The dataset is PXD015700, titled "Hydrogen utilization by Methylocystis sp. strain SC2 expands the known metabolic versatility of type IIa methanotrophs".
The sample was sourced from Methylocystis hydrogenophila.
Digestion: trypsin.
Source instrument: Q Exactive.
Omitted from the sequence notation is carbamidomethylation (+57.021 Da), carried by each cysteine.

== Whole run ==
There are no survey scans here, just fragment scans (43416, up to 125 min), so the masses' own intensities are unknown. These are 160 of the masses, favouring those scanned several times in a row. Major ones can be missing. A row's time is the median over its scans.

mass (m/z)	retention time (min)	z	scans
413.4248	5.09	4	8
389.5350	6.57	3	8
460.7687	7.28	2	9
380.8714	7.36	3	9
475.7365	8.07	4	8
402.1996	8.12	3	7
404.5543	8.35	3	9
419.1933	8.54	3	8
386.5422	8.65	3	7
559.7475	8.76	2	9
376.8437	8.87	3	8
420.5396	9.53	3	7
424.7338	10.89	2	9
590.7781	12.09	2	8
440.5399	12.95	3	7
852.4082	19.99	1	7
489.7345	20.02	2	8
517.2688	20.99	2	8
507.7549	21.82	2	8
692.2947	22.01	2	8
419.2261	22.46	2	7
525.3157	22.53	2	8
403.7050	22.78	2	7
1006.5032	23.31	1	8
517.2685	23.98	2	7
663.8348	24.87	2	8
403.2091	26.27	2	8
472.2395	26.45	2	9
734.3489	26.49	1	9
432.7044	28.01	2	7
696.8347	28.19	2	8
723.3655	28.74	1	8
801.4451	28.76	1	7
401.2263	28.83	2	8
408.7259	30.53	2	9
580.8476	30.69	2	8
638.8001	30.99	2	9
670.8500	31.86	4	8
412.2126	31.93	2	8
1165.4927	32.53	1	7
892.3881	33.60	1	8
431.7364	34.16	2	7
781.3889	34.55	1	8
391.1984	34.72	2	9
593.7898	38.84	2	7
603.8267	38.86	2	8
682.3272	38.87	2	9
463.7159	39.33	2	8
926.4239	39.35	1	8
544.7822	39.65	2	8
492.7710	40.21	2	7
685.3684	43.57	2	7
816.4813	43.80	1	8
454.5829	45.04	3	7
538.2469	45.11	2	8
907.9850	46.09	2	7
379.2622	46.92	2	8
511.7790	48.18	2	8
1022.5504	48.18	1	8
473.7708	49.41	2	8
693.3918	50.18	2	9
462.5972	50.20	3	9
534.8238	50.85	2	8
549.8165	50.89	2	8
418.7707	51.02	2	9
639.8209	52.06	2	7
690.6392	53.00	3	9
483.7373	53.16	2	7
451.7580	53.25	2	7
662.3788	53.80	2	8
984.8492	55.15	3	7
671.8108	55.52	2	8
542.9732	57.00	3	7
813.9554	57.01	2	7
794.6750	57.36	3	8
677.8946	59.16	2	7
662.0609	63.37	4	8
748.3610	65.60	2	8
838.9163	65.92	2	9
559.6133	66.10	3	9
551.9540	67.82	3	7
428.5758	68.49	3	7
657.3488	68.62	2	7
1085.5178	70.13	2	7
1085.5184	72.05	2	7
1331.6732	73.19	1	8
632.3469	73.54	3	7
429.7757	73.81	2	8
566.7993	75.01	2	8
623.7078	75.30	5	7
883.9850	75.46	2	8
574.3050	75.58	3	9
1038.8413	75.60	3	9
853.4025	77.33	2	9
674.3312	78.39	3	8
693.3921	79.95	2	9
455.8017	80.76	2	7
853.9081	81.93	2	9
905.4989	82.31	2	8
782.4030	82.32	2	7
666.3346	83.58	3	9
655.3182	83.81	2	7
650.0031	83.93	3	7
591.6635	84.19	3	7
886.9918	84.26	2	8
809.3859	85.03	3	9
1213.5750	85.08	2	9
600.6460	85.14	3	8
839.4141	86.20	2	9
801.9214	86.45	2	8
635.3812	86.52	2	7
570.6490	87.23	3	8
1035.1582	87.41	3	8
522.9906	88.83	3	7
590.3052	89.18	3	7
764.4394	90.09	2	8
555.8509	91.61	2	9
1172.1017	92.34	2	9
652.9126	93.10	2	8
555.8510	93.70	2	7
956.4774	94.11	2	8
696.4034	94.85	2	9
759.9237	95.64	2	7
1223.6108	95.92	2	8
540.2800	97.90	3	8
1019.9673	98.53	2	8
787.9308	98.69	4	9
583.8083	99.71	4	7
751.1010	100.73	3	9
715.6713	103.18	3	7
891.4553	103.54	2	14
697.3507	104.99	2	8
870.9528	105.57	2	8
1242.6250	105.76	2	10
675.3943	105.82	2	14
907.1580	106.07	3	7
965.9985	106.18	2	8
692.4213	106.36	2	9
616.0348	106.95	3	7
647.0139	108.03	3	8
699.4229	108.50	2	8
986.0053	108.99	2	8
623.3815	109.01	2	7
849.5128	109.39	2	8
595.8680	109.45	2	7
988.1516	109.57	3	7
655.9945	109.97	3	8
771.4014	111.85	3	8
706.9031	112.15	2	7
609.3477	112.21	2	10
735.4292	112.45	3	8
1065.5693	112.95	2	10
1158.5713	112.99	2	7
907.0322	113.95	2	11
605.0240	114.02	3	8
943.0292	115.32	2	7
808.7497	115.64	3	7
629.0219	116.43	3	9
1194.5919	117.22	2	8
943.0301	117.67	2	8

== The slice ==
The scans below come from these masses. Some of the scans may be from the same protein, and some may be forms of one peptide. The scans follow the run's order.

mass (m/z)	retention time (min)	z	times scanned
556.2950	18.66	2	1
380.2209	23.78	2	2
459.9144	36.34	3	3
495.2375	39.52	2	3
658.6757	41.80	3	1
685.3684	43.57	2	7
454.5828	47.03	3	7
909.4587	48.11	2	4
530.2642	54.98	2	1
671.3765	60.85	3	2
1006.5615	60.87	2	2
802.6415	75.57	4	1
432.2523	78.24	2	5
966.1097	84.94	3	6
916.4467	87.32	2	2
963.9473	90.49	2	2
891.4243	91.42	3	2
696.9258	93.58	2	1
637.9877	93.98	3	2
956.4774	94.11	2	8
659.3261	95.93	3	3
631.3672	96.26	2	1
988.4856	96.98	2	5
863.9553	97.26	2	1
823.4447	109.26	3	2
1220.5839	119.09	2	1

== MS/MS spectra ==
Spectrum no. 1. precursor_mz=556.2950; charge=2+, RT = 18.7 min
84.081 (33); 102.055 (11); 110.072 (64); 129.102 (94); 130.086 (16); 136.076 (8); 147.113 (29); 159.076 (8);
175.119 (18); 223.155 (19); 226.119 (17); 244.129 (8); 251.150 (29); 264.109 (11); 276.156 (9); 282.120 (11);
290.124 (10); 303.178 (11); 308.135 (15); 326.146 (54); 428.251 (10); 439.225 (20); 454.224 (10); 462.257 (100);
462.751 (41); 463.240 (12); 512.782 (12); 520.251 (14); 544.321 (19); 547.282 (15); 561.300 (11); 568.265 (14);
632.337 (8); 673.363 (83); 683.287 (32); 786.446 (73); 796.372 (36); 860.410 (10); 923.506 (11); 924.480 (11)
Likeliest peptide: STHIEQVAAR (confidence 0.99)
Protein: Cobaltochelatase subunit CobS (cobS, A0A3G8M6G6, Methylocystis rosea)
Assignments: 175.119 -> y1, 544.321 -> y5, 673.363 -> y6, 786.446 -> y7, 923.506 -> y8, 462.257 -> y8^2, 512.782 -> y9^2, 326.146 -> b3, 439.225 -> b4, 308.135 -> b3-H2O, 223.155 -> internal HI-CO, 251.150 -> internal HI, 102.055 -> E immonium, 110.072 -> H immonium

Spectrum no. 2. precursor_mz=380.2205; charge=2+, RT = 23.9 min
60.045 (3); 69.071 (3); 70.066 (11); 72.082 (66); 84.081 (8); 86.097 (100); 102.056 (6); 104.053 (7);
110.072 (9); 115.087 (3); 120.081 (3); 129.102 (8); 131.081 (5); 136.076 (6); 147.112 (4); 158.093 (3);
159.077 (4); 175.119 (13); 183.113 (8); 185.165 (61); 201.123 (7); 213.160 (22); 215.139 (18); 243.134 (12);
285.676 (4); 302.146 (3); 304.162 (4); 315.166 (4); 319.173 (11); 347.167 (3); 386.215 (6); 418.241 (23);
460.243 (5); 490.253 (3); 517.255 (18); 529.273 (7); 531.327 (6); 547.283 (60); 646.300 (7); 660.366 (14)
Likeliest peptide: VLEVSGR (confidence 0.99)
Protein: Cobaltochelatase subunit CobS (cobS, A0A3G8M6G6, Methylocystis rosea)
Assignments: 175.119 -> y1, 319.173 -> y3, 418.241 -> y4, 547.283 -> y5, 660.366 -> y6, 213.160 -> b2, 158.093 -> y1-NH3, 302.146 -> y3-NH3, 529.273 -> y5-H2O, 185.165 -> a2, 215.139 -> internal LE-CO, 243.134 -> internal LE, 60.045 -> S immonium, 72.082 -> V immonium, 86.097 -> L/I immonium, 102.056 -> E immonium

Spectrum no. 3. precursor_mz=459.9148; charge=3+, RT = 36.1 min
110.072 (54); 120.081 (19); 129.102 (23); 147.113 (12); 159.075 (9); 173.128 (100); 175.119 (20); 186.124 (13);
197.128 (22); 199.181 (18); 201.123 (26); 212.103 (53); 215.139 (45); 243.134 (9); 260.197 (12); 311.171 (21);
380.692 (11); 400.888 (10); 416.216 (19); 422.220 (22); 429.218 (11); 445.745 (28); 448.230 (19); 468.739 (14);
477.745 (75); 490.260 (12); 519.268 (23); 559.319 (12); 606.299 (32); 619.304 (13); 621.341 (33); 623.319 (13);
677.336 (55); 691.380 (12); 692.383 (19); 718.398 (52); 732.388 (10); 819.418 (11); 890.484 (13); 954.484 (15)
Likeliest peptide: IPNVPPHTVTM[+15.9949]R (confidence 0.99)
Protein: TonB-dependent receptor (F7D13_10790, A0ABX6EMH0, Methylocystis rosea)
Assignments: 175.119 -> y1, 212.103 -> y3^2, 623.319 -> y5, 380.692 -> y6^2, 429.218 -> y7^2, 954.484 -> y8, 477.745 -> y8^2, 422.220 -> y11^3, 559.319 -> y5-CH4SO, 890.484 -> y8-CH4SO, 445.745 -> y8-CH4SO^2, 468.739 -> y8-H2O^2, 311.171 -> internal PNV, 110.072 -> H immonium

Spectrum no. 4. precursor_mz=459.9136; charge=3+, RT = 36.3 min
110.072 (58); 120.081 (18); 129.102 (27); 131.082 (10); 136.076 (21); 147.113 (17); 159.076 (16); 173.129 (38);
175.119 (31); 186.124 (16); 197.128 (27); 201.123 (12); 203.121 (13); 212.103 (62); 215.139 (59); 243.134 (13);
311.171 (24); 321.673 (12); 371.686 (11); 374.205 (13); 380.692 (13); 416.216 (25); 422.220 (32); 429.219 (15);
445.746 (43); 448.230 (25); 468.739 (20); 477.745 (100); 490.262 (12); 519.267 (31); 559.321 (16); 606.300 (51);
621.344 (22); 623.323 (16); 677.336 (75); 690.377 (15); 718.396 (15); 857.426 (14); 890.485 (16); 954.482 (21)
The same precursor as scan 3 and at about the same time. Shared peaks include that scan's y1, y3^2, y5, y6^2, y7^2, y8, y8^2 and y11^3.
Likeliest peptide: IPNVPPHTVTM[+15.9949]R (confidence 0.99)
Protein: TonB-dependent receptor (F7D13_10790, A0ABX6EMH0, Methylocystis rosea)
Assignments: 175.119 -> y1, 212.103 -> y3^2, 623.323 -> y5, 380.692 -> y6^2, 857.426 -> y7, 429.219 -> y7^2, 954.482 -> y8, 477.745 -> y8^2, 422.220 -> y11^3, 559.321 -> y5-CH4SO, 371.686 -> y6-H2O^2, 890.485 -> y8-CH4SO, 445.746 -> y8-CH4SO^2, 468.739 -> y8-H2O^2, 311.171 -> internal PNV, 110.072 -> H immonium

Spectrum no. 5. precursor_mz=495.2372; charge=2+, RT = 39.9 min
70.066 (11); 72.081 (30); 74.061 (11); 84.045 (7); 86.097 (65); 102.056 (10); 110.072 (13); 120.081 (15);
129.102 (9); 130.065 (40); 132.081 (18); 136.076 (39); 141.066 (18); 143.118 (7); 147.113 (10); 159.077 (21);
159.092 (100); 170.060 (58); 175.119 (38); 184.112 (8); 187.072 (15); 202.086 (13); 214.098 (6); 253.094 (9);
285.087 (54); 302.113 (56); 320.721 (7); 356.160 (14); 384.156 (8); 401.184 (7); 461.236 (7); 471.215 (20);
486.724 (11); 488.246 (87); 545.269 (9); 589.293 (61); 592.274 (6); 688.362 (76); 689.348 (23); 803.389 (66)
Likeliest peptide: WDVTPTDR (confidence 0.99)
Protein: a variant or close relative of TonB-dependent receptor (F7D13_10790, A0ABX6EMH0, Methylocystis rosea)
Assignments: 175.119 -> y1, 488.246 -> y4, 589.293 -> y5, 688.362 -> y6, 803.389 -> y7, 302.113 -> b2, 401.184 -> b3, 471.215 -> y4-NH3, 486.724 -> p-NH3^2, 70.066 -> P immonium, 72.081 -> V immonium, 74.061 -> T immonium, 159.092 -> W immonium

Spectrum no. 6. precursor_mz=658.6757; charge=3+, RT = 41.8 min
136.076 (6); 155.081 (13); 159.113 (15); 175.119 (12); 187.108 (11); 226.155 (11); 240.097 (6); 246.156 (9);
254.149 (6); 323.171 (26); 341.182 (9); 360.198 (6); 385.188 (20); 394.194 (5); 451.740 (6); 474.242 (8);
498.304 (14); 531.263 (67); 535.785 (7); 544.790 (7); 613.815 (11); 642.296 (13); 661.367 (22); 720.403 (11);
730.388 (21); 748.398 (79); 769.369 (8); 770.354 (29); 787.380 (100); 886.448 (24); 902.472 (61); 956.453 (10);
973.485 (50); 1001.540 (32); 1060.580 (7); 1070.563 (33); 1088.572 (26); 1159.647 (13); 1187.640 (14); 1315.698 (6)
Likeliest peptide: RVLEYSPGVSVQQGNNAR (confidence 0.99)
Protein: TonB-dependent receptor (F7D13_10790, A0ABX6EMH0, Methylocystis rosea)
Assignments: 175.119 -> y1, 246.156 -> y2, 360.198 -> y3, 474.242 -> y4, 531.263 -> y5, 787.380 -> y7, 394.194 -> y7^2, 886.448 -> y8, 973.485 -> y9, 613.815 -> y12^2, 498.304 -> b4, 661.367 -> b5, 748.398 -> b6, 902.472 -> b8, 451.740 -> b8^2, 1001.540 -> b9, 1088.572 -> b10, 544.790 -> b10^2, 1187.640 -> b11, 1315.698 -> b12, 642.296 -> y6-NH3, 770.354 -> y7-NH3, 956.453 -> y9-NH3, 730.388 -> b6-H2O, 1070.563 -> b10-H2O, 535.785 -> b10-H2O^2, 720.403 -> a6, 1060.580 -> a10, 1159.647 -> a11, 155.081 -> internal PG, 159.113 -> internal VS-CO, 187.108 -> internal VS, 254.149 -> internal PGV, 341.182 -> internal SPGV, 136.076 -> Y immonium

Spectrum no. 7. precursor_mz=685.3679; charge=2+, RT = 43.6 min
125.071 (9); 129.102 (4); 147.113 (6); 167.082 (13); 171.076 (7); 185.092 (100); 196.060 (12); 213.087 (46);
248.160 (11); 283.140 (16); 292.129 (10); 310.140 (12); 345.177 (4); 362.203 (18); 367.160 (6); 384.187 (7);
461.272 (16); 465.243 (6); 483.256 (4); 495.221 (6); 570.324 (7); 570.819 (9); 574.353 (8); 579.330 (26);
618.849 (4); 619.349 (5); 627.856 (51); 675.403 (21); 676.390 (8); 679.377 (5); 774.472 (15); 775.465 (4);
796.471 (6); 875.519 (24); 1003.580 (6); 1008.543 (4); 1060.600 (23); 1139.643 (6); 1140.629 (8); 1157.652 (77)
Likeliest peptide: DPPGQTVTIVNTK (confidence 0.99)
Protein: TonB-dependent receptor (F7D13_10790, A0ABX6EMH0, Methylocystis rosea)
Assignments: 147.113 -> y1, 248.160 -> y2, 362.203 -> y3, 461.272 -> y4, 574.353 -> y5, 675.403 -> y6, 774.472 -> y7, 875.519 -> y8, 1003.580 -> y9, 1060.600 -> y10, 1157.652 -> y11, 579.330 -> y11^2, 627.856 -> y12^2, 213.087 -> b2, 310.140 -> b3, 367.160 -> b4, 495.221 -> b5, 1008.543 -> b10, 129.102 -> y1-H2O, 345.177 -> y3-NH3, 1139.643 -> y11-H2O, 1140.629 -> y11-NH3, 570.324 -> y11-H2O^2, 570.819 -> y11-NH3^2, 618.849 -> y12-H2O^2, 619.349 -> y12-NH3^2, 292.129 -> b3-H2O, 185.092 -> a2, 283.140 -> internal PGQ, 384.187 -> internal PGQT, 483.256 -> internal PGQTV

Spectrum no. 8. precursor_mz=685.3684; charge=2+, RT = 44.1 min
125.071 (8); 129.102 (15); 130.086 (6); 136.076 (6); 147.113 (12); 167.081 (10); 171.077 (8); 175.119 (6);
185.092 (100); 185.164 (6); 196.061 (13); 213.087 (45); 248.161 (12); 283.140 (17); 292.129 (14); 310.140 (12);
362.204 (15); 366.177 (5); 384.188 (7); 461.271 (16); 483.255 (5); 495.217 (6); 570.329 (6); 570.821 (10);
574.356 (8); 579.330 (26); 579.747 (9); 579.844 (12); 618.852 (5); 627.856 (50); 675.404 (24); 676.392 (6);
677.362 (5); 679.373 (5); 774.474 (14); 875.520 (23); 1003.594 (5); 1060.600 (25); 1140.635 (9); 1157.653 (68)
The same precursor as scan 7. The peaks in common include scan 7's y5, y6, y7, y8, y10, y11, y11^2 and y12^2.
Likeliest peptide: DPPGQTVTIVNTK (confidence 0.99)
Protein: TonB-dependent receptor (F7D13_10790, A0ABX6EMH0, Methylocystis rosea)
Assignments: 147.113 -> y1, 248.161 -> y2, 362.204 -> y3, 461.271 -> y4, 574.356 -> y5, 675.404 -> y6, 774.474 -> y7, 875.520 -> y8, 1060.600 -> y10, 1157.653 -> y11, 579.330 -> y11^2, 627.856 -> y12^2, 213.087 -> b2, 310.140 -> b3, 495.217 -> b5, 129.102 -> y1-H2O, 130.086 -> y1-NH3, 1140.635 -> y11-NH3, 570.329 -> y11-H2O^2, 570.821 -> y11-NH3^2, 618.852 -> y12-H2O^2, 292.129 -> b3-H2O, 185.092 -> a2, 283.140 -> internal PGQ, 384.188 -> internal PGQT, 483.255 -> internal PGQTV

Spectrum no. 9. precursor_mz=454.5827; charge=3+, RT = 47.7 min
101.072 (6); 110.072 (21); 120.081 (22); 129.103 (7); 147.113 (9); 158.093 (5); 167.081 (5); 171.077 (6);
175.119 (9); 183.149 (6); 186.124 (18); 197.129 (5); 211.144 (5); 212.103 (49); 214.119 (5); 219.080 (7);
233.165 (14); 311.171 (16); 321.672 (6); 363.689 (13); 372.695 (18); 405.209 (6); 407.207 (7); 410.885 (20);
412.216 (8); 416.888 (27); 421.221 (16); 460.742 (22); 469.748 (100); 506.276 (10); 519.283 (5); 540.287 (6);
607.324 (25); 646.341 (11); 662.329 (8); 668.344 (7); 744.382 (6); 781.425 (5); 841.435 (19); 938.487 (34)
Relative to scan 4, this peptide measures about 15.99 Da lighter. Shared peaks include that scan's y1. Shifted by that mass, divided by the ion's charge: that scan's y5 to 607.324, y6^2 to 372.695, y7 to 841.435, y7^2 to 421.221, y8 to 938.487.
Likeliest peptide: IPNVPPHTVTMR (confidence 0.99)
Protein: TonB-dependent receptor (F7D13_10790, A0ABX6EMH0, Methylocystis rosea)
Assignments: 175.119 -> y1, 407.207 -> y3, 506.276 -> y4, 607.324 -> y5, 744.382 -> y6, 372.695 -> y6^2, 841.435 -> y7, 421.221 -> y7^2, 938.487 -> y8, 469.748 -> y8^2, 519.283 -> y9^2, 416.888 -> y11^3, 211.144 -> b2, 158.093 -> y1-NH3, 363.689 -> y6-H2O^2, 412.216 -> y7-H2O^2, 460.742 -> y8-H2O^2, 183.149 -> a2, 186.124 -> internal NV-CO, 197.129 -> internal VP, 212.103 -> internal PN, 214.119 -> internal NV, 311.171 -> internal PNV, 110.072 -> H immonium

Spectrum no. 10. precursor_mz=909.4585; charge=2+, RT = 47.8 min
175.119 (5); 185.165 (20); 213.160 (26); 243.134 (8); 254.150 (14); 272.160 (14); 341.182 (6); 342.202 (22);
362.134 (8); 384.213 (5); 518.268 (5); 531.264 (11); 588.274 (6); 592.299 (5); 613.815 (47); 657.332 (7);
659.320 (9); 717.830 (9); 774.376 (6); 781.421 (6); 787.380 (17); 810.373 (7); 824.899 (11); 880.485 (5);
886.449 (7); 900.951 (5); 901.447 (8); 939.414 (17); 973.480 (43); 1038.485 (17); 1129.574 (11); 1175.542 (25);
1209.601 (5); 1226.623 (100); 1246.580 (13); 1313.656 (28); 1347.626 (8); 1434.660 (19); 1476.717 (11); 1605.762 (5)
Against scan 6, this peptide measures about 156.10 Da lighter. Recurring here: scan 6's y1, y5, y7, y8, y9 and y12^2. Moved by the same mass: scan 6's b4 to 342.202 (b3 here), b6 to 592.299 (b5 here).
Likeliest peptide: VLEYSPGVSVQQGNNAR (confidence 0.99)
Protein: TonB-dependent receptor (F7D13_10790, A0ABX6EMH0, Methylocystis rosea)
Assignments: 175.119 -> y1, 531.264 -> y5, 659.320 -> y6, 787.380 -> y7, 886.449 -> y8, 973.480 -> y9, 1129.574 -> y11, 1226.623 -> y12, 613.815 -> y12^2, 1313.656 -> y13, 657.332 -> y13^2, 1476.717 -> y14, 1605.762 -> y15, 213.160 -> b2, 342.202 -> b3, 592.299 -> b5, 1209.601 -> y12-NH3, 185.165 -> a2, 900.951 -> p-NH3^2, 243.134 -> internal LE, 254.150 -> internal PGV, 341.182 -> internal SPGV, 901.447 -> p-NH3^2 M+1
Probable second peptide in the scan: GITISTAHVEYETQNR, charge 2, m/z 909.95; its peaks: 272.160 -> b3, 518.268 -> y4, 781.421 -> b8, 810.373 -> y6, 880.485 -> b9, 939.414 -> y7, 1038.485 -> y8, 1175.542 -> y9, 1246.580 -> y10, 1347.626 -> y11, 1434.660 -> y12

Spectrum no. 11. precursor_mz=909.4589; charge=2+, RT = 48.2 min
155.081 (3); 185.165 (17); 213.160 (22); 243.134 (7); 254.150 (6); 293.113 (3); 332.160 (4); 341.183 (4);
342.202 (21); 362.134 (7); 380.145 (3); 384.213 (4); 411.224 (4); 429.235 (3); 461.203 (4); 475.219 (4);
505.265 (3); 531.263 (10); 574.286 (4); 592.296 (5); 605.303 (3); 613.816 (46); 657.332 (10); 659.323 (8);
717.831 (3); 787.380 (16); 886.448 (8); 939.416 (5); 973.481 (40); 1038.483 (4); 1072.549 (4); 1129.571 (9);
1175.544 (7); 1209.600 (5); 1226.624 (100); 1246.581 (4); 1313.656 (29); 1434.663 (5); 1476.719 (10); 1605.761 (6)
Same precursor as scan 10 and at about the same time. The peaks in common include that scan's y9, y11, y12, y12^2, y13, y13^2, y14 and y15.
Likeliest peptide: VLEYSPGVSVQQGNNAR (confidence 0.99)
Protein: TonB-dependent receptor (F7D13_10790, A0ABX6EMH0, Methylocystis rosea)
Assignments: 531.263 -> y5, 659.323 -> y6, 787.380 -> y7, 886.448 -> y8, 973.481 -> y9, 1072.549 -> y10, 1129.571 -> y11, 1226.624 -> y12, 613.816 -> y12^2, 1313.656 -> y13, 657.332 -> y13^2, 1476.719 -> y14, 1605.761 -> y15, 213.160 -> b2, 342.202 -> b3, 505.265 -> b4, 592.296 -> b5, 1209.600 -> y12-NH3, 605.303 -> y12-NH3^2, 574.286 -> b5-H2O, 185.165 -> a2, 155.081 -> internal PG, 243.134 -> internal LE, 254.150 -> internal PGV, 293.113 -> internal EY, 341.183 -> internal SPGV, 362.134 -> internal EYS-H2O, 380.145 -> internal EYS
Probable second peptide in the scan: GITISTAHVEYETQNR, charge 2, m/z 909.95; its peaks: 939.416 -> y7, 1038.483 -> y8, 1175.544 -> y9, 1246.581 -> y10, 1434.663 -> y12

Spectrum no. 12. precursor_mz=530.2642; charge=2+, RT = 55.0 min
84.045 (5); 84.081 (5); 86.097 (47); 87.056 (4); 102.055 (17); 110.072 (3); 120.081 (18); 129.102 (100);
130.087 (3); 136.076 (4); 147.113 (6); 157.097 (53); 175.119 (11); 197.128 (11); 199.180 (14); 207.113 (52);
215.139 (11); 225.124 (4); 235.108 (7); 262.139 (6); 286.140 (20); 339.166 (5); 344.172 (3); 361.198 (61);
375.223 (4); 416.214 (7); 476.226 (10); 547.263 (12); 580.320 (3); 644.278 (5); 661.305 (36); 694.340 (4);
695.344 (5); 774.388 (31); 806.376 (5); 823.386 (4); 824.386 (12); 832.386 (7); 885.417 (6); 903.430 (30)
Likeliest peptide: GVELNADWR (confidence 0.99)
Protein: TonB-dependent receptor (F7D13_10790, A0ABX6EMH0, Methylocystis rosea)
Assignments: 175.119 -> y1, 361.198 -> y2, 476.226 -> y3, 547.263 -> y4, 661.305 -> y5, 774.388 -> y6, 903.430 -> y7, 157.097 -> b2, 286.140 -> b3, 885.417 -> b8, 344.172 -> y2-NH3, 644.278 -> y5-NH3, 129.102 -> a2, 84.045 -> E-H2O immonium, 86.097 -> L/I immonium, 87.056 -> N immonium, 102.055 -> E immonium

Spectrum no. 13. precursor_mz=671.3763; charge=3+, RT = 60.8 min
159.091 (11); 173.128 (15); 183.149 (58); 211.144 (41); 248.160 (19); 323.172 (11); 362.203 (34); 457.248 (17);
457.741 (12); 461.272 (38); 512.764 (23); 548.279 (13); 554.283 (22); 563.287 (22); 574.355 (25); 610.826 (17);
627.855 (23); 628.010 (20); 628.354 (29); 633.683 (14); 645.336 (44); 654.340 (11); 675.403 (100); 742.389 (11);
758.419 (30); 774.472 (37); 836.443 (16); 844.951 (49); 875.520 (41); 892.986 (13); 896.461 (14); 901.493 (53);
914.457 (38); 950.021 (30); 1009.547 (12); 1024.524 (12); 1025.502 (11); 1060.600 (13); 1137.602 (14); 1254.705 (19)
Against scan 8, this peptide measures about 642.38 Da heavier. Shared peaks include that scan's y3, y4, y5, y6, y7, y8, y10 and y12^2. Moved by the same mass: that scan's b5 to 1137.602 (b10 here).
Likeliest peptide: LPIYRDPPGQTVTIVNTK (confidence 0.99)
Protein: TonB-dependent receptor (F7D13_10790, A0ABX6EMH0, Methylocystis rosea)
Assignments: 248.160 -> y2, 362.203 -> y3, 461.272 -> y4, 574.355 -> y5, 675.403 -> y6, 774.472 -> y7, 875.520 -> y8, 1060.600 -> y10, 1254.705 -> y12, 627.855 -> y12^2, 844.951 -> y15^2, 901.493 -> y16^2, 950.021 -> y17^2, 633.683 -> y17^3, 211.144 -> b2, 758.419 -> b6, 1009.547 -> b9, 1137.602 -> b10, 836.443 -> y15-NH3^2, 892.986 -> y16-NH3^2, 610.826 -> b11-H2O^2, 183.149 -> a2, 548.279 -> internal IYRD, 645.336 -> internal PIYRD, 742.389 -> internal PIYRDP, 628.354 -> y12^2 M+1

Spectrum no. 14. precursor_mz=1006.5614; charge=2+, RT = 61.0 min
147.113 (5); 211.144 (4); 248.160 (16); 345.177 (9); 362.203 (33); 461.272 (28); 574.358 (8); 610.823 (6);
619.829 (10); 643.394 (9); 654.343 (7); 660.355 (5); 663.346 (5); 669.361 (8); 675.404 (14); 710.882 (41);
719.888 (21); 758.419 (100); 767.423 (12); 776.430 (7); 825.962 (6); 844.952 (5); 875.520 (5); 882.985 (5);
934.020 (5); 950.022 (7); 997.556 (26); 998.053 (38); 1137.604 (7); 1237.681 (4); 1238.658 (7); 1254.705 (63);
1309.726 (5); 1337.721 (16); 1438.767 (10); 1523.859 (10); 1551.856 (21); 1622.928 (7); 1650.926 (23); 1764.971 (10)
The same neutral mass as scan 13, at another charge and at about the same time. Recurring here: that scan's y3, y4, y5, y6, y8, y12, y15^2 and y17^2.
Likeliest peptide: LPIYRDPPGQTVTIVNTK (confidence 0.99)
Protein: TonB-dependent receptor (F7D13_10790, A0ABX6EMH0, Methylocystis rosea)
Assignments: 147.113 -> y1, 248.160 -> y2, 362.203 -> y3, 461.272 -> y4, 574.358 -> y5, 675.404 -> y6, 875.520 -> y8, 1254.705 -> y12, 844.952 -> y15^2, 950.022 -> y17^2, 211.144 -> b2, 643.394 -> b5, 758.419 -> b6, 1137.604 -> b10, 1238.658 -> b11, 619.829 -> b11^2, 1337.721 -> b12, 669.361 -> b12^2, 1438.767 -> b13, 719.888 -> b13^2, 1551.856 -> b14, 776.430 -> b14^2, 1650.926 -> b15, 825.962 -> b15^2, 1764.971 -> b16, 882.985 -> b16^2, 345.177 -> y3-NH3, 1237.681 -> y12-NH3, 610.823 -> b11-H2O^2, 660.355 -> b12-H2O^2, 710.882 -> b13-H2O^2, 767.423 -> b14-H2O^2, 1309.726 -> a12, 1523.859 -> a14, 1622.928 -> a15, 997.556 -> p-H2O^2, 998.053 -> p-NH3^2

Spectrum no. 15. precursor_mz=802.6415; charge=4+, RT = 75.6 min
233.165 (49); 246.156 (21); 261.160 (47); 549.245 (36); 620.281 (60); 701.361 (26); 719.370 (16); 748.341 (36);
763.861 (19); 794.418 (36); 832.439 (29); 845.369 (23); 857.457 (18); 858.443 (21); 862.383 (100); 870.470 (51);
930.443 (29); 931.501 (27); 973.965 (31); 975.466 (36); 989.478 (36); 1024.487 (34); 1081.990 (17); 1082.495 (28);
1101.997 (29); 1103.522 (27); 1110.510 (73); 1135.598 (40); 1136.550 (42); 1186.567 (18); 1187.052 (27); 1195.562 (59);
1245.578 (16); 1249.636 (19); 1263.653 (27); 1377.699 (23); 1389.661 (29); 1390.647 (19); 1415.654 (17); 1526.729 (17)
Likeliest peptide: LFATANTVGLGDTSGLYHGTQQINQAQMDR (confidence 0.99)
Protein: Cobaltochelatase subunit CobS (cobS, A0A3G8M6G6, Methylocystis rosea)
Assignments: 549.245 -> y4, 620.281 -> y5, 748.341 -> y6, 862.383 -> y7, 975.466 -> y8, 1103.522 -> y9, 1389.661 -> y12, 1526.729 -> y13, 763.861 -> y13^2, 930.443 -> y16^2, 973.965 -> y17^2, 1024.487 -> y18^2, 1081.990 -> y19^2, 1110.510 -> y20^2, 1195.562 -> y22^2, 261.160 -> b2, 719.370 -> b7, 1101.997 -> y20-NH3^2, 1186.567 -> y22-H2O^2, 1187.052 -> y22-NH3^2, 701.361 -> b7-H2O, 857.457 -> b9-H2O, 858.443 -> b9-NH3, 233.165 -> a2, 1082.495 -> y19^2 M+1

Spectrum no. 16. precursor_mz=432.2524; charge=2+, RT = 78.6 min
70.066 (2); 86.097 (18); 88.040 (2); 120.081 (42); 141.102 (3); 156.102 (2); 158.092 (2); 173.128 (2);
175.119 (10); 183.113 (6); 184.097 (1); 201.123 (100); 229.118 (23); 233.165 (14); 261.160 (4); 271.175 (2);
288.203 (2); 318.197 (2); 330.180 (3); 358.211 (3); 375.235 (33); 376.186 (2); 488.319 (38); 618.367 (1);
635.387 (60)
Likeliest peptide: DLFISIR (confidence 0.99)
Protein: TonB-dependent receptor (F7D13_10790, A0ABX6EMH0, Methylocystis rosea)
Assignments: 175.119 -> y1, 288.203 -> y2, 375.235 -> y3, 488.319 -> y4, 635.387 -> y5, 318.197 -> y5^2, 229.118 -> b2, 376.186 -> b3, 158.092 -> y1-NH3, 271.175 -> y2-NH3, 358.211 -> y3-NH3, 88.040 -> a1, 201.123 -> a2, 233.165 -> internal LF-CO, 261.160 -> internal LF, 86.097 -> L/I immonium, 120.081 -> F immonium

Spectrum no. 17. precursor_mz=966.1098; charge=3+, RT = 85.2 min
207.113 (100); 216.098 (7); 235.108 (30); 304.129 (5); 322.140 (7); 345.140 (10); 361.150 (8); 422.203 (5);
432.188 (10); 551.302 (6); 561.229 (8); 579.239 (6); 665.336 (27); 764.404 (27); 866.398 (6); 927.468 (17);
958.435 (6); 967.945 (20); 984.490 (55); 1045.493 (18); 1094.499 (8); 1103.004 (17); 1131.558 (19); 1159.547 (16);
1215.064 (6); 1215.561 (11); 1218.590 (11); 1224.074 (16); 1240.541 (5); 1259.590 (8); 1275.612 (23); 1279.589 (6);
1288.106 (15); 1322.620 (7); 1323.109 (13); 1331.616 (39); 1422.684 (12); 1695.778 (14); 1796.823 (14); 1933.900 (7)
Likeliest peptide: TFSGAEVDGVHTGSEFGSFGYVNNYVR (confidence 0.99)
Protein: TonB-dependent receptor (F7D13_10790, A0ABX6EMH0, Methylocystis rosea)
Assignments: 665.336 -> y5, 764.404 -> y6, 927.468 -> y7, 984.490 -> y8, 1131.558 -> y9, 1218.590 -> y10, 1275.612 -> y11, 1422.684 -> y12, 1695.778 -> y15, 1796.823 -> y16, 1045.493 -> y19^2, 1103.004 -> y20^2, 958.435 -> y17-H2O^2, 1094.499 -> y20-NH3^2, 207.113 -> internal FS-CO, 216.098 -> internal SGA, 235.108 -> internal FS, 345.140 -> internal SGAE

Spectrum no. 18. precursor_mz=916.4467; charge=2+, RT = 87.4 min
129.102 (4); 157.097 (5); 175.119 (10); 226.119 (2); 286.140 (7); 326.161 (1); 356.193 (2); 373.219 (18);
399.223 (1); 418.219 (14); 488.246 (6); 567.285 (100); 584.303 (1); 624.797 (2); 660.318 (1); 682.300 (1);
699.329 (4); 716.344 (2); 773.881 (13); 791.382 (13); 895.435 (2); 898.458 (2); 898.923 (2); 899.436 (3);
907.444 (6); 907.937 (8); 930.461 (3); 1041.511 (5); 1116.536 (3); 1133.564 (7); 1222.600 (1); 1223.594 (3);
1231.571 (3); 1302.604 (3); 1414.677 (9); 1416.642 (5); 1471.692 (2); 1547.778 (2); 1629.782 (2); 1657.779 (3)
Likeliest peptide: not identified

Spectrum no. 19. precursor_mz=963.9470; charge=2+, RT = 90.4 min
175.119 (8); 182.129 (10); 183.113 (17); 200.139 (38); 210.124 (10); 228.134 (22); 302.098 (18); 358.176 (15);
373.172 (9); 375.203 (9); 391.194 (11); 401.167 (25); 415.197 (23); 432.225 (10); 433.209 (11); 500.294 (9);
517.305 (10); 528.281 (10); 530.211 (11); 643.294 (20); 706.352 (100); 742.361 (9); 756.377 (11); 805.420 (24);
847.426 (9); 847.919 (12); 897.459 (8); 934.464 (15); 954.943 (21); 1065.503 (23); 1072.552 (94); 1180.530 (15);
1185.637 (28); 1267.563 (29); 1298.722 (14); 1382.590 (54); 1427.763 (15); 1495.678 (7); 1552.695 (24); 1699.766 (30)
Likeliest peptide: QVFGIDSDMEVPAFSER (confidence 0.99)
Protein: Cobaltochelatase subunit CobS (cobS, A0A3G8M6G6, Methylocystis rosea)
Assignments: 175.119 -> y1, 391.194 -> y3, 706.352 -> y6, 805.420 -> y7, 934.464 -> y8, 1065.503 -> y9, 1180.530 -> y10, 1267.563 -> y11, 1382.590 -> y12, 1495.678 -> y13, 1552.695 -> y14, 1699.766 -> y15, 228.134 -> b2, 375.203 -> b3, 432.225 -> b4, 210.124 -> b2-H2O, 358.176 -> b3-NH3, 415.197 -> b4-NH3, 528.281 -> b5-NH3, 200.139 -> a2, 954.943 -> p-H2O^2, 373.172 -> internal GIDS, 433.209 -> internal FGID

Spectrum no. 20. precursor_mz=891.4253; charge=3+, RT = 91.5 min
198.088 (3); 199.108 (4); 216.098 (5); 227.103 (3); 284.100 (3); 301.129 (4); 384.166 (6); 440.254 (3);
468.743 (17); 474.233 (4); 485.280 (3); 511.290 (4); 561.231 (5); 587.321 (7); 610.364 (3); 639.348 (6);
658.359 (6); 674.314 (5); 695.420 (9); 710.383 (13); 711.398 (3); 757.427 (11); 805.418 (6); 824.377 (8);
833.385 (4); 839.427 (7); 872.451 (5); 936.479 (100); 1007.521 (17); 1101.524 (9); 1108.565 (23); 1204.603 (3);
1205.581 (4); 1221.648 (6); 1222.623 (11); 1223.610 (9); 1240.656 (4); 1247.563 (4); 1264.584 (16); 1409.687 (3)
Likeliest peptide: not identified

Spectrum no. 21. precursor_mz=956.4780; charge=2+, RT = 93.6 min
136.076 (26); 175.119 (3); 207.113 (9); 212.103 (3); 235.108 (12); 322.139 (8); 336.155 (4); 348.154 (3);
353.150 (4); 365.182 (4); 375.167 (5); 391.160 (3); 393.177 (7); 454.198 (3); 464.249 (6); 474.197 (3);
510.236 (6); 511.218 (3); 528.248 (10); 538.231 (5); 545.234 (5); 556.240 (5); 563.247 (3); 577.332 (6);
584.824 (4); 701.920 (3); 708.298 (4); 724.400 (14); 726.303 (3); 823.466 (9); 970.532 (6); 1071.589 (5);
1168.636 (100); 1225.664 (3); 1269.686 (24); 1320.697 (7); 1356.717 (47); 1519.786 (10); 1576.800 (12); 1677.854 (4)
Likeliest peptide: YATGYSTPTFVFLTSTR (confidence 0.99)
Protein: TonB-dependent receptor (F7D13_10790, A0ABX6EMH0, Methylocystis rosea)
Assignments: 175.119 -> y1, 464.249 -> y4, 577.332 -> y5, 724.400 -> y6, 823.466 -> y7, 970.532 -> y8, 1071.589 -> y9, 1168.636 -> y10, 584.824 -> y10^2, 1269.686 -> y11, 1356.717 -> y12, 1519.786 -> y13, 1576.800 -> y14, 1677.854 -> y15, 235.108 -> b2, 336.155 -> b3, 393.177 -> b4, 556.240 -> b5, 375.167 -> b4-H2O, 538.231 -> b5-H2O, 726.303 -> b7-H2O, 207.113 -> a2, 365.182 -> a4, 528.248 -> a5, 322.139 -> internal TGY, 136.076 -> Y immonium

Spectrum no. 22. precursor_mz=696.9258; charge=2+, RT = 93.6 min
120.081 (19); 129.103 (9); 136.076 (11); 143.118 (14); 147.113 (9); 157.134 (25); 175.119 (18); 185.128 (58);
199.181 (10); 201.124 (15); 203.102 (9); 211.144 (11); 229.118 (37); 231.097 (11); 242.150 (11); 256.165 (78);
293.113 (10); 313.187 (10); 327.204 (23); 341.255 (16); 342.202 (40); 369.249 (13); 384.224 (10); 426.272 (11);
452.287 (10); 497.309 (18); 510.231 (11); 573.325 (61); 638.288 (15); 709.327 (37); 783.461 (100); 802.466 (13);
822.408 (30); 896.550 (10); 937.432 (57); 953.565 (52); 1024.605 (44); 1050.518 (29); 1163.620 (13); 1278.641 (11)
Likeliest peptide: LAALAGLPLPVETK (confidence 0.99)
Protein: DNA primase (dnaG, A0A3G8M0K9, Methylocystis rosea)
Assignments: 147.113 -> y1, 573.325 -> y5, 783.461 -> y7, 896.550 -> y8, 953.565 -> y9, 1024.605 -> y10, 185.128 -> b2, 256.165 -> b3, 369.249 -> b4, 497.309 -> b6, 129.103 -> y1-H2O, 157.134 -> a2, 341.255 -> a4, 201.124 -> internal VE-CO, 203.102 -> internal ET-CO, 211.144 -> internal LP, 229.118 -> internal VE, 231.097 -> internal ET, 242.150 -> internal LAG, 313.187 -> internal ALAG, 327.204 -> internal AALA

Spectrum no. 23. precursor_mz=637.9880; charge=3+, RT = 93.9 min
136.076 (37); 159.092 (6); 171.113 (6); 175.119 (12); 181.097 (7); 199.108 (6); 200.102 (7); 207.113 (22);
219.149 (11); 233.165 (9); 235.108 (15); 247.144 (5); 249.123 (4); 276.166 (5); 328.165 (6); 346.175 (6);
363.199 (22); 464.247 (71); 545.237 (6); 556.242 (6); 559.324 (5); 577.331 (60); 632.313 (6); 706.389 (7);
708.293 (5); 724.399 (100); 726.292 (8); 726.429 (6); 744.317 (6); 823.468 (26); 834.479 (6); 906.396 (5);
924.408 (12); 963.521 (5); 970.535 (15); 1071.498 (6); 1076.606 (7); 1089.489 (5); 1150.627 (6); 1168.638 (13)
The same neutral mass as scan 21, at another charge and at about the same time. The peaks in common include that scan's b5, y1, y4, y5, y6, y7, y8 and y10.
Likeliest peptide: YATGYSTPTFVFLTSTR (confidence 0.99)
Protein: TonB-dependent receptor (F7D13_10790, A0ABX6EMH0, Methylocystis rosea)
Assignments: 175.119 -> y1, 276.166 -> y2, 363.199 -> y3, 464.247 -> y4, 577.331 -> y5, 724.399 -> y6, 823.468 -> y7, 970.535 -> y8, 1168.638 -> y10, 235.108 -> b2, 556.242 -> b5, 744.317 -> b7, 1089.489 -> b10, 346.175 -> y3-NH3, 559.324 -> y5-H2O, 706.389 -> y6-H2O, 1150.627 -> y10-H2O, 924.408 -> b9-H2O, 207.113 -> a2, 632.313 -> p-NH3^3, 171.113 -> internal TP-CO, 181.097 -> internal TP-H2O, 199.108 -> internal TP, 219.149 -> internal FV-CO, 247.144 -> internal FV, 249.123 -> internal TF, 136.076 -> Y immonium

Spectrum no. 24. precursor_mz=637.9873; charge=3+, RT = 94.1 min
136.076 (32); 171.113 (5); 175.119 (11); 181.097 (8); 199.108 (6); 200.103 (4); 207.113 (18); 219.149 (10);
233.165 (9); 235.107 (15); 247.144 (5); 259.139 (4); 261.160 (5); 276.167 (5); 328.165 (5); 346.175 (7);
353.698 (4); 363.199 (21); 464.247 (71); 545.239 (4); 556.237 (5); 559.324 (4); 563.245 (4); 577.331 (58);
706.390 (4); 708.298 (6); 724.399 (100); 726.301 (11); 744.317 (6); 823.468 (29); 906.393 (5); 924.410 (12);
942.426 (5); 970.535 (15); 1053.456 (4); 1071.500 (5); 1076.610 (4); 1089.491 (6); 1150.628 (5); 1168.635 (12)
Same neutral mass as scan 21, at another charge. Recurring here: that scan's b5, y1, y4, y5, y6, y7, y8 and y10.
Likeliest peptide: YATGYSTPTFVFLTSTR (confidence 0.99)
Protein: TonB-dependent receptor (F7D13_10790, A0ABX6EMH0, Methylocystis rosea)
Assignments: 175.119 -> y1, 276.167 -> y2, 363.199 -> y3, 464.247 -> y4, 577.331 -> y5, 724.399 -> y6, 823.468 -> y7, 970.535 -> y8, 1168.635 -> y10, 235.107 -> b2, 556.237 -> b5, 744.317 -> b7, 942.426 -> b9, 1089.491 -> b10, 259.139 -> y2-NH3, 346.175 -> y3-NH3, 559.324 -> y5-H2O, 706.390 -> y6-H2O, 353.698 -> y6-H2O^2, 1150.628 -> y10-H2O, 924.410 -> b9-H2O, 207.113 -> a2, 171.113 -> internal TP-CO, 181.097 -> internal TP-H2O, 199.108 -> internal TP, 219.149 -> internal FV-CO, 233.165 -> internal FL-CO, 247.144 -> internal FV, 261.160 -> internal FL, 136.076 -> Y immonium

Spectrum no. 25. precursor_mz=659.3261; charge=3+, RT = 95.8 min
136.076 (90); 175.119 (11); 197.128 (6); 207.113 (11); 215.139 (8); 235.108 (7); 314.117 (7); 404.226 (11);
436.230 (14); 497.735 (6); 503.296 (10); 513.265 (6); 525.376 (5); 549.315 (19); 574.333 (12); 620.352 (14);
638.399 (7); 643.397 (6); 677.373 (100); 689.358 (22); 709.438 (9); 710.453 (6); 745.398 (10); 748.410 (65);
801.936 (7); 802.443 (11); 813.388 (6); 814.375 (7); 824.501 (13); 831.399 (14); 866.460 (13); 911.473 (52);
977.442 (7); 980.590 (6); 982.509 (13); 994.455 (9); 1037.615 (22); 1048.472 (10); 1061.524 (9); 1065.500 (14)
Likeliest peptide: unknown

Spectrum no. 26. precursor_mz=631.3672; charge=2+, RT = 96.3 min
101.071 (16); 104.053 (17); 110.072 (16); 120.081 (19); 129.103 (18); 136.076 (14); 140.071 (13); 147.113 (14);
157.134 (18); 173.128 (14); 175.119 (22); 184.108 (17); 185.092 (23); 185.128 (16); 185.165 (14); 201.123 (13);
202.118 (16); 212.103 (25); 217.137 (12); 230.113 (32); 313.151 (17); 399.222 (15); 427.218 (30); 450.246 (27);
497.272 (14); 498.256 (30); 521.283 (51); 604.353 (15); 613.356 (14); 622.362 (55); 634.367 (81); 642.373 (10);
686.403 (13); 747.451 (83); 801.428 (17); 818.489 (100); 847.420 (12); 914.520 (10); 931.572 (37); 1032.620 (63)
Likeliest peptide: QTTLAILAGFAR (confidence 0.99)
Protein: Cobaltochelatase subunit CobS (cobS, A0A3G8M6G6, Methylocystis rosea)
Assignments: 175.119 -> y1, 450.246 -> y4, 521.283 -> y5, 634.367 -> y6, 747.451 -> y7, 818.489 -> y8, 931.572 -> y9, 1032.620 -> y10, 230.113 -> b2, 212.103 -> b2-H2O, 313.151 -> b3-H2O, 427.218 -> b4-NH3, 497.272 -> b5-H2O, 498.256 -> b5-NH3, 101.071 -> a1, 202.118 -> a2, 622.362 -> p-H2O^2, 157.134 -> internal LA-CO, 185.128 -> internal LA, 120.081 -> F immonium

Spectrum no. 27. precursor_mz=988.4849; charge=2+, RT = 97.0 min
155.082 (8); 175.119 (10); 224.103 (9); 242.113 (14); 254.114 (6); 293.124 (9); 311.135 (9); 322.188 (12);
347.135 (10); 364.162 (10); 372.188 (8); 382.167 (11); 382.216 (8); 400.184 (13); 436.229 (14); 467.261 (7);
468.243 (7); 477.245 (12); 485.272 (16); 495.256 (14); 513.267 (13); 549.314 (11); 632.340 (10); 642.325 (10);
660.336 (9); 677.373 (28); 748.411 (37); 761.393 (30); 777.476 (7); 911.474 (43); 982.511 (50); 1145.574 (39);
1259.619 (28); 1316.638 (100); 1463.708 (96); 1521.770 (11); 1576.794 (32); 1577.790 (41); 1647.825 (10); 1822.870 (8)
Likeliest peptide: unassigned

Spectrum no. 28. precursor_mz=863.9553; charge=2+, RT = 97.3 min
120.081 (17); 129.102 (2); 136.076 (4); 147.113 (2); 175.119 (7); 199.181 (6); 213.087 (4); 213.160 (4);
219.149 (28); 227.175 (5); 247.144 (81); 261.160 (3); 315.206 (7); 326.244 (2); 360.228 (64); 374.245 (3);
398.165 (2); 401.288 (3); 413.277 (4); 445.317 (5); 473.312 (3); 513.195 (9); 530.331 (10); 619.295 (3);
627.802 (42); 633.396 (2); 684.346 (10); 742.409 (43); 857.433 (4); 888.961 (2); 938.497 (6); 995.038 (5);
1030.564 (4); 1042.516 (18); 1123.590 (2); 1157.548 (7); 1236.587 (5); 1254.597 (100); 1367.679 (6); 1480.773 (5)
Likeliest peptide: FVLLPDGQDPDELLR (confidence 0.99)
Protein: DNA primase (dnaG, A0A3G8M0K9, Methylocystis rosea)
Assignments: 175.119 -> y1, 401.288 -> y3, 530.331 -> y4, 857.433 -> y7, 1042.516 -> y9, 1157.548 -> y10, 1254.597 -> y11, 627.802 -> y11^2, 1367.679 -> y12, 684.346 -> y12^2, 1480.773 -> y13, 247.144 -> b2, 360.228 -> b3, 473.312 -> b4, 742.409 -> b7, 1236.587 -> y11-H2O, 619.295 -> y11-NH3^2, 219.149 -> a2, 445.317 -> a4, 199.181 -> internal LL-CO, 213.087 -> internal PD, 213.160 -> internal VL, 227.175 -> internal LL, 326.244 -> internal VLL, 398.165 -> internal PDGQ, 513.195 -> internal PDGQD, 120.081 -> F immonium

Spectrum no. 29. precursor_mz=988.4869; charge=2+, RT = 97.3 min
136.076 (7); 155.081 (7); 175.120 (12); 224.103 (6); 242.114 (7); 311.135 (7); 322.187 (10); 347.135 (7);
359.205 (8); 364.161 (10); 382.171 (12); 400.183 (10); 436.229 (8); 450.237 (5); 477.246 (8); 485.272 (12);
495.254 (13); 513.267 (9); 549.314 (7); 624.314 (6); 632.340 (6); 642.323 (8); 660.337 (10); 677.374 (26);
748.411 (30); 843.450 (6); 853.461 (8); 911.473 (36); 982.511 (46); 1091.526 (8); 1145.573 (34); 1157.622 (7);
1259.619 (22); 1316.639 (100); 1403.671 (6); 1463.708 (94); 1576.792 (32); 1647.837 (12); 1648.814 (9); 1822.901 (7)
Likeliest peptide: no peptide assigned

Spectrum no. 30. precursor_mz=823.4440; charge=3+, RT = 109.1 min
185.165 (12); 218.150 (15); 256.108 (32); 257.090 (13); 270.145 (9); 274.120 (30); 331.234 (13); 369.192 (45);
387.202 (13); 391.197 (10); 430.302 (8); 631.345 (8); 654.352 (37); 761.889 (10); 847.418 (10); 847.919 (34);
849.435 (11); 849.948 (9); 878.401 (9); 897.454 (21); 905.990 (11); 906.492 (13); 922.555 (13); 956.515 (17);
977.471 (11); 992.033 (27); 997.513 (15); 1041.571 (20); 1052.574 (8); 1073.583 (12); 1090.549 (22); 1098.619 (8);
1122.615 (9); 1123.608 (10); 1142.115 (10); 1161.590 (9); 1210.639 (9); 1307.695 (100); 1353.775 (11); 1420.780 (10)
Likeliest peptide: WSIVATLNYLPHDAETNIVLAK (confidence 0.99)
Protein: Cobaltochelatase subunit CobS (cobS, A0A3G8M6G6, Methylocystis rosea)
Assignments: 218.150 -> y2, 331.234 -> y3, 430.302 -> y4, 1073.583 -> y10, 1210.639 -> y11, 1307.695 -> y12, 654.352 -> y12^2, 1420.780 -> y13, 905.990 -> y16^2, 956.515 -> y17^2, 992.033 -> y18^2, 1041.571 -> y19^2, 274.120 -> b2, 387.202 -> b3, 256.108 -> b2-H2O, 369.192 -> b3-H2O, 847.418 -> b15-NH3^2, 897.454 -> b16-H2O^2, 391.197 -> internal LNY, 906.492 -> y16^2 M+1

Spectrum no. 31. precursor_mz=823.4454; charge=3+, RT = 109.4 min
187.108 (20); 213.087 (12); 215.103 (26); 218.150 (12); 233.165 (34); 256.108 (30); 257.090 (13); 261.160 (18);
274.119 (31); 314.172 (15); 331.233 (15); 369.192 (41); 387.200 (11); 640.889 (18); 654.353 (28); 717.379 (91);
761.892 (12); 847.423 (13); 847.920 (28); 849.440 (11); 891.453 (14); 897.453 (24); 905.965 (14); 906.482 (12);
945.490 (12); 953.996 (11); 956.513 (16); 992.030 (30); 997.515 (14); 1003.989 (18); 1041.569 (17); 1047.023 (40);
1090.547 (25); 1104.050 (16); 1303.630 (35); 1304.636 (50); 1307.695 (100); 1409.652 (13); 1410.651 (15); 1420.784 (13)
The same precursor as scan 30 and at about the same time. Recurring here: that scan's y2, y3, y12, y12^2, y13, y17^2, y18^2 and y19^2.
Likeliest peptide: WSIVATLNYLPHDAETNIVLAK (confidence 0.90)
Protein: Cobaltochelatase subunit CobS (cobS, A0A3G8M6G6, Methylocystis rosea)
Assignments: 218.150 -> y2, 331.233 -> y3, 1307.695 -> y12, 654.353 -> y12^2, 1420.784 -> y13, 849.440 -> y15^2, 956.513 -> y17^2, 992.030 -> y18^2, 1041.569 -> y19^2, 274.119 -> b2, 387.200 -> b3, 256.108 -> b2-H2O, 369.192 -> b3-H2O, 847.423 -> b15-NH3^2, 897.453 -> b16-H2O^2

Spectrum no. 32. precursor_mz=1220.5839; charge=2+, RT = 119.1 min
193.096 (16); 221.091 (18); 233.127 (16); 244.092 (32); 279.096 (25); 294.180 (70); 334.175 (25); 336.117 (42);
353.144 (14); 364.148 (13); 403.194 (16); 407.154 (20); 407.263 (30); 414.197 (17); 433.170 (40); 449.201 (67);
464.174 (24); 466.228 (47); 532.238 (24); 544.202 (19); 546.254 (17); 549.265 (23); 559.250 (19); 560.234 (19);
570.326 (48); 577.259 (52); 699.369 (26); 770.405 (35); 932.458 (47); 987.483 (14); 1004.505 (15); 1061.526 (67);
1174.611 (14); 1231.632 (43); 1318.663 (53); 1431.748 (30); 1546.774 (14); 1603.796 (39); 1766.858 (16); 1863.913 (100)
Likeliest peptide: LGYDQPYGDLSGLGAYAEYIFK (confidence 0.99)
Protein: TonB-dependent receptor (F7D13_10790, A0ABX6EMH0, Methylocystis rosea)
Assignments: 294.180 -> y2, 407.263 -> y3, 570.326 -> y4, 699.369 -> y5, 770.405 -> y6, 1004.505 -> y8, 1061.526 -> y9, 1174.611 -> y10, 1231.632 -> y11, 1318.663 -> y12, 1431.748 -> y13, 1546.774 -> y14, 1603.796 -> y15, 1766.858 -> y16, 1863.913 -> y17, 932.458 -> y17^2, 334.175 -> b3, 449.201 -> b4, 577.259 -> b5, 987.483 -> y8-NH3, 559.250 -> b5-H2O, 560.234 -> b5-NH3, 549.265 -> a5, 193.096 -> internal GY-CO, 221.091 -> internal GY, 244.092 -> internal DQ, 279.096 -> internal YD, 336.117 -> internal GYD, 364.148 -> internal YAE, 407.154 -> internal YDQ, 433.170 -> internal PYGD, 464.174 -> internal GYDQ, 546.254 -> internal PYGDL

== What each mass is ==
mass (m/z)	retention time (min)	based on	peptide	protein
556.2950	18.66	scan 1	STHIEQVAAR	cobS
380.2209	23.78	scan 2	VLEVSGR	cobS
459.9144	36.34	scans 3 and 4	IPNVPPHTVTM[+15.9949]R	TonB-dependent receptor (A0ABX6EMH0)
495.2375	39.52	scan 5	WDVTPTDR	a variant or close relative of TonB-dependent receptor (A0ABX6EMH0)
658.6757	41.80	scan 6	RVLEYSPGVSVQQGNNAR	TonB-dependent receptor (A0ABX6EMH0)
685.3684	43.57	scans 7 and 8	DPPGQTVTIVNTK	TonB-dependent receptor (A0ABX6EMH0)
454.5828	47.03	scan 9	IPNVPPHTVTMR	TonB-dependent receptor (A0ABX6EMH0)
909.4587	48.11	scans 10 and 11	VLEYSPGVSVQQGNNAR	TonB-dependent receptor (A0ABX6EMH0)
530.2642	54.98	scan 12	GVELNADWR	TonB-dependent receptor (A0ABX6EMH0)
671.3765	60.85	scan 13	LPIYRDPPGQTVTIVNTK	TonB-dependent receptor (A0ABX6EMH0)
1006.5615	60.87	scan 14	LPIYRDPPGQTVTIVNTK	TonB-dependent receptor (A0ABX6EMH0)
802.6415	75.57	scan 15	LFATANTVGLGDTSGLYHGTQQINQAQMDR	cobS
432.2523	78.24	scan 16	DLFISIR	TonB-dependent receptor (A0ABX6EMH0)
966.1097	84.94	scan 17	TFSGAEVDGVHTGSEFGSFGYVNNYVR	TonB-dependent receptor (A0ABX6EMH0)
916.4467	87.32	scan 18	unassigned	-
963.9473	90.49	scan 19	QVFGIDSDMEVPAFSER	cobS
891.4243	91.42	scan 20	unassigned	-
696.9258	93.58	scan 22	LAALAGLPLPVETK	dnaG
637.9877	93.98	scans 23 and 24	YATGYSTPTFVFLTSTR	TonB-dependent receptor (A0ABX6EMH0)
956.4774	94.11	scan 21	YATGYSTPTFVFLTSTR	TonB-dependent receptor (A0ABX6EMH0)
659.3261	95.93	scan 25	unassigned	-
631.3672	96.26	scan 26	QTTLAILAGFAR	cobS
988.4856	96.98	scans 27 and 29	unassigned	-
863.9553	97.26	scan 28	FVLLPDGQDPDELLR	dnaG
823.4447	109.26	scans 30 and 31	WSIVATLNYLPHDAETNIVLAK	cobS
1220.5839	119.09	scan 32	LGYDQPYGDLSGLGAYAEYIFK	TonB-dependent receptor (A0ABX6EMH0)

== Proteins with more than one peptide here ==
- Scans 1, 2, 15, 19, 26, 30 and 31: 6 peptides of Cobaltochelatase subunit CobS (cobS, A0A3G8M6G6, Methylocystis rosea). These scans cover residues 23-39, 55-66, 81-90, 160-166 and 184-235 of its 332 residues.
- Scans 3, 4, 5, 6, 7, 8, 9, 10, 11, 12, 13, 14, 16, 17, 21, 23, 24 and 32: 11 peptides of TonB-dependent receptor (F7D13_10790, A0ABX6EMH0, Methylocystis rosea) or of its close relatives.
- Scans 22 and 28: 2 peptides of DNA primase (dnaG, A0A3G8M0K9, Methylocystis rosea). These scans cover residues 87-100 and 335-349 of its 634 residues.